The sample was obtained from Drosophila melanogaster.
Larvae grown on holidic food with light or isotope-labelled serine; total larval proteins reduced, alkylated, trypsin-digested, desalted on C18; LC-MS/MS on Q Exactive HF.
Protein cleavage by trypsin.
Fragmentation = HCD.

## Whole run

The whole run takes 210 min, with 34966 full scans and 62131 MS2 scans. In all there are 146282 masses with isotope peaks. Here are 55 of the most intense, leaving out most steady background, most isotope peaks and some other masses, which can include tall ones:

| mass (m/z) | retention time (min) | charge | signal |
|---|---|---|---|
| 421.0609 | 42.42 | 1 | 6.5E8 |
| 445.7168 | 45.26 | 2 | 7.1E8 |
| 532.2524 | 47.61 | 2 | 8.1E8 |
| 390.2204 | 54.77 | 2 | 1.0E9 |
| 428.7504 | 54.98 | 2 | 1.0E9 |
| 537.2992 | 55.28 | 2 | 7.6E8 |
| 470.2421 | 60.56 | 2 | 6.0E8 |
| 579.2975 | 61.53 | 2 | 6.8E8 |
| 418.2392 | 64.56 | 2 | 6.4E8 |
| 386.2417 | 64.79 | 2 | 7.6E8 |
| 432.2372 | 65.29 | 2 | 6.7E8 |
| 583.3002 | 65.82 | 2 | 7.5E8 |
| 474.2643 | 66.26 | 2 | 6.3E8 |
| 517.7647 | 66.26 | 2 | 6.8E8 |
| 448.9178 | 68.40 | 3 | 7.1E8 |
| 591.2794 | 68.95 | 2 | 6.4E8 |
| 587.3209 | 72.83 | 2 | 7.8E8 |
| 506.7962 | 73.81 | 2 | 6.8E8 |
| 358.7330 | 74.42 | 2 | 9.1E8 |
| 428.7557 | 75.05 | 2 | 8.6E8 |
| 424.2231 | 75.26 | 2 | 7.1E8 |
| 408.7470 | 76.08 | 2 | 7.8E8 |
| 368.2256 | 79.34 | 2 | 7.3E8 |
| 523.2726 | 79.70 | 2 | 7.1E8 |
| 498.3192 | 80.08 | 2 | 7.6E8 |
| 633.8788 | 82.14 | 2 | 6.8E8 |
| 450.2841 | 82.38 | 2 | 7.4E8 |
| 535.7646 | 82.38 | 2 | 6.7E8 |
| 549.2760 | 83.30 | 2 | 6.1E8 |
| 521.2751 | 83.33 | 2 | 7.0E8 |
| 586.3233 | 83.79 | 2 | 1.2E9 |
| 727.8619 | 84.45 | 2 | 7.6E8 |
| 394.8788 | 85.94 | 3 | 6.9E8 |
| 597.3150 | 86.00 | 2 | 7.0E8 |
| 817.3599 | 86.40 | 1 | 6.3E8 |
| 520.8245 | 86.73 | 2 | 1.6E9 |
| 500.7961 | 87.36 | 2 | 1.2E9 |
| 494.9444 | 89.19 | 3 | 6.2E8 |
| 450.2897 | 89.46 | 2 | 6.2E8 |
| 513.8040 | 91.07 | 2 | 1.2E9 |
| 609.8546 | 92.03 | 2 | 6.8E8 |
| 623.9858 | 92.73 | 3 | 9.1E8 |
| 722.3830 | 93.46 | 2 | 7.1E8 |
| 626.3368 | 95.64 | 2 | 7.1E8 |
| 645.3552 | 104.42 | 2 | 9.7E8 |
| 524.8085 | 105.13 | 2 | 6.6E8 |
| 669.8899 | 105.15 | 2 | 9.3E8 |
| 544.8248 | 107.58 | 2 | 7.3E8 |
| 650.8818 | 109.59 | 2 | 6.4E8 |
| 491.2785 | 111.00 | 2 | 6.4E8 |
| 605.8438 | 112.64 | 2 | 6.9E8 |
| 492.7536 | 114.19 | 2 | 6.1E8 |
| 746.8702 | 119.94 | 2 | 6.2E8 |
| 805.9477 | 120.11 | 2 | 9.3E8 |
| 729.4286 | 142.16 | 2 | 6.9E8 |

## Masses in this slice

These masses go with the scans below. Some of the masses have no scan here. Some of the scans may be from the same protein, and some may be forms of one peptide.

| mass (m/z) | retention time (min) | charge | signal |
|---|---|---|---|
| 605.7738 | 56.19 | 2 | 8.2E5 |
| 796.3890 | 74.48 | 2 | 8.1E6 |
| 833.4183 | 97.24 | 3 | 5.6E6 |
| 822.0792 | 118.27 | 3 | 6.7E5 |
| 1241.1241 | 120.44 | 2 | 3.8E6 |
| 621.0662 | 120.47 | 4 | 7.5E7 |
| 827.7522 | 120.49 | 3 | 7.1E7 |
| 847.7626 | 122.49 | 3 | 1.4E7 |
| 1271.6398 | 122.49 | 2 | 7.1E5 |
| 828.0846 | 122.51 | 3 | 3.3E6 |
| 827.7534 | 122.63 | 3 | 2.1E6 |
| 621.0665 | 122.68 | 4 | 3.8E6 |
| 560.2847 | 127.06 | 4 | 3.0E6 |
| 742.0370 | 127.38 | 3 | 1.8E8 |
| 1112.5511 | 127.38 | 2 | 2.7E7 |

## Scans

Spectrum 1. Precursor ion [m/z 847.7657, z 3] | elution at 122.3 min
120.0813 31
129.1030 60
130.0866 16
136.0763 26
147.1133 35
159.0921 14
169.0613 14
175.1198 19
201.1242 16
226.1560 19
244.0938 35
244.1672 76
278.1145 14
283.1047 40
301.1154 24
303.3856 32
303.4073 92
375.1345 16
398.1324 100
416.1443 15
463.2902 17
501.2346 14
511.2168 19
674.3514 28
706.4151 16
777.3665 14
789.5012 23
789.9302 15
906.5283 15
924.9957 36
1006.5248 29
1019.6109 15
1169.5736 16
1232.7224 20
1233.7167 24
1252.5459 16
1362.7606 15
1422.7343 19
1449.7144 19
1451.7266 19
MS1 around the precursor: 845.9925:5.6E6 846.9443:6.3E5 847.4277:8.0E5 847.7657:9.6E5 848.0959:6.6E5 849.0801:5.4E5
Peptide matches:
  EGNDLYNEMIEGGVISLKDKTSK at M+1 - 90%
Source protein: ATP synthase subunit beta, mitochondrial (ATPsynbeta, Q05825)
Peak annotations: b4-H2O at 398.1324; y1-H2O at 129.1030; b3-H2O at 283.1047; y17(2+) at 924.9957; y1 at 147.1133; NE internal at 244.0938; y18(2+) at 1006.5248; imm Y at 136.0763; y12+i at 1233.7167; b3 at 301.1154; y12 at 1232.7224; b5-H2O at 511.2168; y4 at 463.2902; y6 at 706.4151; NEM internal at 375.1345; y1-NH3 at 130.0866; IS internal at 201.1242; y9 at 1019.6109; y8 at 906.5283; b4 at 416.1443; b2-H2O at 169.0613; YN internal at 278.1145; y3-H2O(2+) at 159.0921

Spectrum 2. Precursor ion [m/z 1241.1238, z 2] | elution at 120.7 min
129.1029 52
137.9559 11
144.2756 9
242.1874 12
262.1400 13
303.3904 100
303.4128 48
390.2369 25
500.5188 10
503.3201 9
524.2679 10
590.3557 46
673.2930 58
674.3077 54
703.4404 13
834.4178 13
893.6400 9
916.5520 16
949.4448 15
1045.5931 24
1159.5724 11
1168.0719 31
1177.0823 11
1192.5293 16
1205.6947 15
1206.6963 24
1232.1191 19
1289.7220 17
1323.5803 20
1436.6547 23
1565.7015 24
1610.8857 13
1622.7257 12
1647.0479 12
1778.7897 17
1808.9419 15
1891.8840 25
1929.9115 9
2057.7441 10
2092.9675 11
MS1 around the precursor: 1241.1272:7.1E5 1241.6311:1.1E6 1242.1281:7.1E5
Peptide matches:
  TREGNDLYNEMIEGGVISLKDK - 99%
Source protein: ATP synthase subunit beta, mitochondrial (ATPsynbeta, Q05825)
Peak annotations: b6 at 673.2930; y1-H2O at 129.1029; y5 at 590.3557; b21(2+) at 1168.0719; b17 at 1891.8840; y3 at 390.2369; b13 at 1565.7015; y10 at 1045.5931; b12 at 1436.6547; b11 at 1323.5803; p-H2O(2+) at 1232.1191; y12 at 1289.7220; b16 at 1778.7897; y9 at 916.5520; b10 at 1192.5293; y16 at 1808.9419; b8 at 949.4448; y2 at 262.1400; y6 at 703.4404; b14 at 1622.7257; LK internal at 242.1874; b21-NH3(2+) at 1159.5724; y4 at 503.3201

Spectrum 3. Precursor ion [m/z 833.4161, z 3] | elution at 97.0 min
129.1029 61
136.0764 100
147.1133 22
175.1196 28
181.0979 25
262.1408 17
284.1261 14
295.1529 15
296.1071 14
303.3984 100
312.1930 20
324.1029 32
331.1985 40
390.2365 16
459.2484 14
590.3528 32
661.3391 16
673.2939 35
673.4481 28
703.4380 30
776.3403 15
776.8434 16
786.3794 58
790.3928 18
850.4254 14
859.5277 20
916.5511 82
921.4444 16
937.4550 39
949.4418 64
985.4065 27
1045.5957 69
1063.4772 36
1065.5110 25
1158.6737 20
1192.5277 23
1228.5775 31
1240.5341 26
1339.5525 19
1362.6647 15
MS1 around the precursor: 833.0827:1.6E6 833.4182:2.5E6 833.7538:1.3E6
Peptide matches:
  TREGNDLYNEM[Oxidation]IEGGVISLKDK at M+1 - 99%
Source protein: ATP synthase subunit beta, mitochondrial (ATPsynbeta, Q05825)
Peak annotations: imm Y at 136.0764; y9 at 916.5511; y10 at 1045.5957; b8 at 949.4418; y1-H2O at 129.1029; b7 at 786.3794; b9 at 1063.4772; b6 at 673.2939; y5 at 590.3528; y6 at 703.4380; b10 at 1192.5277; y1 at 147.1133; y11 at 1158.6737; y8 at 859.5277; b11 at 1339.5525; y2 at 262.1408; a8 at 921.4444; y3 at 390.2365

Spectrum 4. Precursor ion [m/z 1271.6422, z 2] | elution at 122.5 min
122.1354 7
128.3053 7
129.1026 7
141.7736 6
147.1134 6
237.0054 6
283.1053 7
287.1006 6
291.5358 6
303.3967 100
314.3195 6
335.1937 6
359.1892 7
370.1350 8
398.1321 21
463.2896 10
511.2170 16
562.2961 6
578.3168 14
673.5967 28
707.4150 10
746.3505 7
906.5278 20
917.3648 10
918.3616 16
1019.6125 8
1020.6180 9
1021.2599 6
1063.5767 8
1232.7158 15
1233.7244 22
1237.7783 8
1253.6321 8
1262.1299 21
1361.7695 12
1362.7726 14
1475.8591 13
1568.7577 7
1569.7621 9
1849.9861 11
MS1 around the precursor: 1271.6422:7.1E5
Peptide matches:
  EGNDLYNEMIEGGVISLKDKTSK at M+2 - 90%
Source protein: ATP synthase subunit beta, mitochondrial (ATPsynbeta, Q05825)
Peak annotations: y12+i at 1233.7244; p-NH3(2+) at 1262.1299; b4-H2O at 398.1321; y8 at 906.5278; b5-H2O at 511.2170; b8-H2O+i at 918.3616; y12 at 1232.7158; y13+i at 1362.7726; y5 at 578.3168; y13 at 1361.7695; b8-H2O at 917.3648; y4 at 463.2896; y9+i at 1020.6180; y9 at 1019.6125; y1-H2O at 129.1026; b3-H2O at 283.1053; GND internal at 287.1006; y3 at 335.1937; y1 at 147.1134

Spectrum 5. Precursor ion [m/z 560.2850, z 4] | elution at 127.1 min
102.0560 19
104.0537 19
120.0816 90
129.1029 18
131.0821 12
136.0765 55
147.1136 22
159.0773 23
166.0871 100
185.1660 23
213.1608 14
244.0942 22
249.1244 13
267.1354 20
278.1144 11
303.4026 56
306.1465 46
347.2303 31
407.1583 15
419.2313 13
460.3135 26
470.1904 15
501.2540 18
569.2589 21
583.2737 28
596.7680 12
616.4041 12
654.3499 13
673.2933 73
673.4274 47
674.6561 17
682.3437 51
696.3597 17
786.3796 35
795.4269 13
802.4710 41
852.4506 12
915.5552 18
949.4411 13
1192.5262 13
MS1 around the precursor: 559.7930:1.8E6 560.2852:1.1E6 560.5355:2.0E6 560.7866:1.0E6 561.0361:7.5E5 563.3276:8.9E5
Relative to scan 2, the neutral mass is about 243.12 Da lighter. The peaks in common include that scan's b6, b8 and b10. Moved by the same mass: scan 2's y3 to 147.1136 (y1 here), y5 to 347.2303 (y3 here), y6 to 460.3135 (y4 here), y9 to 673.4274 (y7 here), y10 to 802.4710 (y8 here).
Peptide matches:
  TREGNDLYNEMIEGGVISLK - 99%
Source protein: ATP synthase subunit beta, mitochondrial (ATPsynbeta, Q05825)
Peak annotations: b6 at 673.2933; imm Y at 136.0765; y7 at 673.4274; y8 at 802.4710; b7 at 786.3796; y3 at 347.2303; y4 at 460.3135; y1 at 147.1136; EGG internal at 244.0942; imm E at 102.0560; imm M at 104.0537; y1-H2O at 129.1029; y9 at 915.5552; YNE internal at 407.1583; b10 at 1192.5262; b8 at 949.4411; b10(2+) at 596.7680; y6 at 616.4041

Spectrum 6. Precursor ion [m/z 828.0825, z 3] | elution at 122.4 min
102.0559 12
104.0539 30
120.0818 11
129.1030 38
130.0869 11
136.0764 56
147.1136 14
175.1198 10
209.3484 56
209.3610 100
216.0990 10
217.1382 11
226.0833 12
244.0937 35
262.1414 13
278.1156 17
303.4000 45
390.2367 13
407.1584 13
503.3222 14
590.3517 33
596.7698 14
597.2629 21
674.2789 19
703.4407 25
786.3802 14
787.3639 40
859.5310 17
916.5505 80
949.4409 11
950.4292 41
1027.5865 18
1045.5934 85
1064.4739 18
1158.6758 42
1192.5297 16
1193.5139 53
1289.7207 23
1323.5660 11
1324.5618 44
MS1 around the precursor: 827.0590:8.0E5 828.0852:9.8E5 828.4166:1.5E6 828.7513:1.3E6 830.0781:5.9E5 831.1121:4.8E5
Against scan 2, this peptide measures about 0.99 Da heavier. The peaks in common include scan 2's y2, y3, y4, y5, y6, y9, y10 and y12. Shifted by that mass: that scan's b6 to 674.2789, b8 to 950.4292, b10 to 1193.5139, b11 to 1324.5618.
Peptide matches:
  TREGN[Deamidated]DLYNEMIEGGVISLKDK - 90%
Source protein: ATP synthase subunit beta, mitochondrial (ATPsynbeta, Q05825)
Peak annotations: y10 at 1045.5934; y9 at 916.5505; imm Y at 136.0764; b10 at 1193.5139; b11 at 1324.5618; y11 at 1158.6758; b8 at 950.4292; b7 at 787.3639; y1-H2O at 129.1030; NE internal at 244.0937; y5 at 590.3517; imm M at 104.0539; y6 at 703.4407; y12 at 1289.7207; b10(2+) at 597.2629; b6 at 674.2789; y10-H2O at 1027.5865; b9 at 1064.4739; YN internal at 278.1156; y8 at 859.5310; y4 at 503.3222; y1 at 147.1136; YNE internal at 407.1584; y2 at 262.1414; y3 at 390.2367; NE-H2O internal at 226.0833; imm E at 102.0559; y1-NH3 at 130.0869; NE-CO internal at 216.0990

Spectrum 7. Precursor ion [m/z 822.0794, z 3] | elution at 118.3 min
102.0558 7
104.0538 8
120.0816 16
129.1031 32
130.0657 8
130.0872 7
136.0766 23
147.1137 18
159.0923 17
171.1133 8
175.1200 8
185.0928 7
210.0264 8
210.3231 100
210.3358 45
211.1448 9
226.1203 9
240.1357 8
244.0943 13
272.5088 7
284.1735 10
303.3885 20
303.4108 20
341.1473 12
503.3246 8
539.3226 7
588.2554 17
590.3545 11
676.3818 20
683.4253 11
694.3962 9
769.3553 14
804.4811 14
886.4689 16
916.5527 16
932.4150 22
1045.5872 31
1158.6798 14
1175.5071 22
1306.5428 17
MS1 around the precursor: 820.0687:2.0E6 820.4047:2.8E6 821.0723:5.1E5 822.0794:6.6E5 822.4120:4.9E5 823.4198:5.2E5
Peptide matches:
  TREGN[Ammonia-loss]DLYNEMIEGGVISLKDK - 35%
  none of these - 65%
Source protein: ATP synthase subunit beta, mitochondrial (ATPsynbeta, Q05825), if the peptide is right
Peak annotations: y1-H2O at 129.1031; y10 at 1045.5872; imm Y at 136.0766; b8 at 932.4150; b10 at 1175.5071; y1 at 147.1137; b11 at 1306.5428; b10(2+) at 588.2554; y9 at 916.5527; y11 at 1158.6798; b7 at 769.3553; EGG internal at 244.0943; y5 at 590.3545; imm M at 104.0538; y4 at 503.3246; imm E at 102.0558; y1-NH3 at 130.0872

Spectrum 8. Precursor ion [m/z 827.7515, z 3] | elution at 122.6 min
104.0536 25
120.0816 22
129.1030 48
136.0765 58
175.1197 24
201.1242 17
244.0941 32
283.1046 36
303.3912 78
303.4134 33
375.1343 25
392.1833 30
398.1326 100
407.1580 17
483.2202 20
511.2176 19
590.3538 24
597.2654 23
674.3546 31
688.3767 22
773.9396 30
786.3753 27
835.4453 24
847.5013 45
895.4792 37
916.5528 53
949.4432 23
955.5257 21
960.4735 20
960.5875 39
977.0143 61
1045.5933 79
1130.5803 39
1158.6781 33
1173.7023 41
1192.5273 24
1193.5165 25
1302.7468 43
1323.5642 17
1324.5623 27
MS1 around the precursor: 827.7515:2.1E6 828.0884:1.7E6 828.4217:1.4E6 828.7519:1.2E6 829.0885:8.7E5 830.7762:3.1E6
The same neutral mass as scan 2, in a different charge state, but 2 min later. Shared peaks include scan 2's b8, b10, b11, y5, y9 and y10.
Peptide matches:
  TREGNDLYNEMIEGGVISLKDK - 90%
Source protein: ATP synthase subunit beta, mitochondrial (ATPsynbeta, Q05825)
Peak annotations: y10 at 1045.5933; imm Y at 136.0765; y9 at 916.5528; y1-H2O at 129.1030; y11 at 1158.6781; EGG internal at 244.0941; DLY internal at 392.1833; b11+i at 1324.5623; b7 at 786.3753; imm M at 104.0536; NEM internal at 375.1343; y5 at 590.3538; b10 at 1192.5273; b8 at 949.4432; b11 at 1323.5642; YNE internal at 407.1580

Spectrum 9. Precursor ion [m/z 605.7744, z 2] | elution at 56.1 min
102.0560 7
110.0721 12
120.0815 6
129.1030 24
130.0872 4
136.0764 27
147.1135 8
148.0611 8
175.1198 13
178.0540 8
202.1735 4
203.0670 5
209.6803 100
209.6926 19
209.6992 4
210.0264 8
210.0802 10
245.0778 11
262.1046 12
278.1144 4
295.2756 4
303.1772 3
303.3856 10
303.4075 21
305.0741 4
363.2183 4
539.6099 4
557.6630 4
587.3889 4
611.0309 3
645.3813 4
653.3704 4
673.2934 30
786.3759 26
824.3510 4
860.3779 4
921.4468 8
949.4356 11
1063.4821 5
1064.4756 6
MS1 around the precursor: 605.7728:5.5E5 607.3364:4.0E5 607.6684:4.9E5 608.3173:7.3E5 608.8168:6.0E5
Against scan 5, this peptide measures about 1027.58 Da lighter. Recurring here: scan 5's b6, b7 and b8.
Peptide matches:
  TREGNDLYNE - 99%
Source protein: ATP synthase subunit beta, mitochondrial (ATPsynbeta, Q05825)
Peak annotations: b6 at 673.2934; imm Y at 136.0764; b7 at 786.3759; y2 at 262.1046; y2-NH3 at 245.0778; b8 at 949.4356; a8 at 921.4468; y1 at 148.0611; imm E at 102.0560; b9 at 1063.4821; y7 at 824.3510

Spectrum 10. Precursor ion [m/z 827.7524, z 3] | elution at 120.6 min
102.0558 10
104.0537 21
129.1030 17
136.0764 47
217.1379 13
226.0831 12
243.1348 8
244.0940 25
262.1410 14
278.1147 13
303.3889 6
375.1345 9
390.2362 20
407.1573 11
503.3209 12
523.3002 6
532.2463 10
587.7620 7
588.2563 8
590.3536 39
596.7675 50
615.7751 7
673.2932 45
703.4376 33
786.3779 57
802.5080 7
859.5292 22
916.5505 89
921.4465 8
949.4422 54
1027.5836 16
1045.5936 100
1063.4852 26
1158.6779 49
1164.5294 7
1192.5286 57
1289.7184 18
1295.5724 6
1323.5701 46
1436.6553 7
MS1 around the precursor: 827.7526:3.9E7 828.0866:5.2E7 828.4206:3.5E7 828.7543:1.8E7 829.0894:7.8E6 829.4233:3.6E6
Same neutral mass as scan 2, in a different charge state and at about the same time. Recurring here: that scan's y2, y3, y4, y5, y6, y9, y10 and y12.
Peptide matches:
  TREGNDLYNEMIEGGVISLKDK - 99%
Source protein: ATP synthase subunit beta, mitochondrial (ATPsynbeta, Q05825)
Peak annotations: y10 at 1045.5936; y9 at 916.5505; b10 at 1192.5286; b7 at 786.3779; b8 at 949.4422; b10(2+) at 596.7675; y11 at 1158.6779; imm Y at 136.0764; b11 at 1323.5701; b6 at 673.2932; y5 at 590.3536; y6 at 703.4376; b9 at 1063.4852; NE internal at 244.0940; y8 at 859.5292; imm M at 104.0537; y3 at 390.2362; y12 at 1289.7184; y1-H2O at 129.1030; y10-H2O at 1027.5836; y2 at 262.1410; YN internal at 278.1147; y4 at 503.3209; NE-H2O internal at 226.0831; YNE internal at 407.1573; imm E at 102.0558; b9(2+) at 532.2463; NEM internal at 375.1345; IE internal at 243.1348; a8 at 921.4465; b10-NH3(2+) at 588.2563; b12 at 1436.6553; y7 at 802.5080; a10 at 1164.5294; b10-H2O(2+) at 587.7620; a11 at 1295.5724; y10(2+) at 523.3002

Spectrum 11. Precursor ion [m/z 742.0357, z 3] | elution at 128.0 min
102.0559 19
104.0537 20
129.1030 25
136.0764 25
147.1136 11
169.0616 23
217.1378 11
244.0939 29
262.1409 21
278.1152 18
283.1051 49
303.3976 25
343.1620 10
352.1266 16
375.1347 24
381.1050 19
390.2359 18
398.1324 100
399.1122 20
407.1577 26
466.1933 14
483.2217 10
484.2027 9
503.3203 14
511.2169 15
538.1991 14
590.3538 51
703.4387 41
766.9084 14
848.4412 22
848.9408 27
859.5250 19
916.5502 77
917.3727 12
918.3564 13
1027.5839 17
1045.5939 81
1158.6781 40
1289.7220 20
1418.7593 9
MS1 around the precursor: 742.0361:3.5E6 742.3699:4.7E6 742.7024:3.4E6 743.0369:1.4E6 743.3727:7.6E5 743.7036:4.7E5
Relative to scan 8, this peptide measures about 257.15 Da lighter. Recurring here: that scan's y5, y9, y10 and y11.
Peptide matches:
  EGNDLYNEMIEGGVISLKDK - 99%
Source protein: ATP synthase subunit beta, mitochondrial (ATPsynbeta, Q05825)
Peak annotations: b4-H2O at 398.1324; y10 at 1045.5939; y9 at 916.5502; y5 at 590.3538; b3-H2O at 283.1051; y6 at 703.4387; y11 at 1158.6781; NE internal at 244.0939; y15(2+)+i at 848.9408; YNE internal at 407.1577; imm Y at 136.0764; y1-H2O at 129.1030; NEM internal at 375.1347; b2-H2O at 169.0616; y15(2+) at 848.4412; y2 at 262.1409; b4-NH3 at 399.1122; imm M at 104.0537; y12 at 1289.7220; a1 at 102.0559; y8 at 859.5250; YN internal at 278.1152; y3 at 390.2359; y10-H2O at 1027.5839; b5-H2O at 511.2169; YNEM internal at 538.1991; y14(2+) at 766.9084; y4 at 503.3203; b8-NH3 at 918.3564; b8-H2O at 917.3727; y1 at 147.1136; NDL internal at 343.1620; y13 at 1418.7593

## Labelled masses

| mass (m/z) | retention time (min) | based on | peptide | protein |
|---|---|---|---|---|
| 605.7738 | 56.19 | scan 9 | TREGNDLYNE | ATPsynbeta |
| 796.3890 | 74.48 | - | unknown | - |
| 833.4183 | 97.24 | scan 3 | TREGNDLYNEM[Oxidation]IEGGVISLKDK at M+1 | ATPsynbeta |
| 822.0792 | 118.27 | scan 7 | TREGN[Ammonia-loss]DLYNEMIEGGVISLKDK (only a guess) | ATPsynbeta, if the peptide is right |
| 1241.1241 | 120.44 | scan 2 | TREGNDLYNEMIEGGVISLKDK | ATPsynbeta |
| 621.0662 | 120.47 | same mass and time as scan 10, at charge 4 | TREGNDLYNEMIEGGVISLKDK | ATPsynbeta |
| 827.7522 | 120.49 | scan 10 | TREGNDLYNEMIEGGVISLKDK | ATPsynbeta |
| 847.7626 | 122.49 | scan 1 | EGNDLYNEMIEGGVISLKDKTSK at M+1 | ATPsynbeta |
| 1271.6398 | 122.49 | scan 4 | EGNDLYNEMIEGGVISLKDKTSK at M+2 | ATPsynbeta |
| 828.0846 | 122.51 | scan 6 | TREGN[Deamidated]DLYNEMIEGGVISLKDK | ATPsynbeta |
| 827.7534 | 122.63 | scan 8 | TREGNDLYNEMIEGGVISLKDK | ATPsynbeta |
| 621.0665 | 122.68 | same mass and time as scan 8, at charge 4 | TREGNDLYNEMIEGGVISLKDK | ATPsynbeta |
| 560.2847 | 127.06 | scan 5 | TREGNDLYNEMIEGGVISLK | ATPsynbeta |
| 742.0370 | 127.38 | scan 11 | EGNDLYNEMIEGGVISLKDK | ATPsynbeta |
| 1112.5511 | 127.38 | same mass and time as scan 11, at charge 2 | EGNDLYNEMIEGGVISLKDK | ATPsynbeta |

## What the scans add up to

- Scans 1, 2, 3, 4, 5, 6, 8, 9, 10 and 11: 5 peptides of ATP synthase subunit beta, mitochondrial (ATPsynbeta, Q05825). These scans cover residues 217-241 of its 505 residues. Scan 7 may belong here too.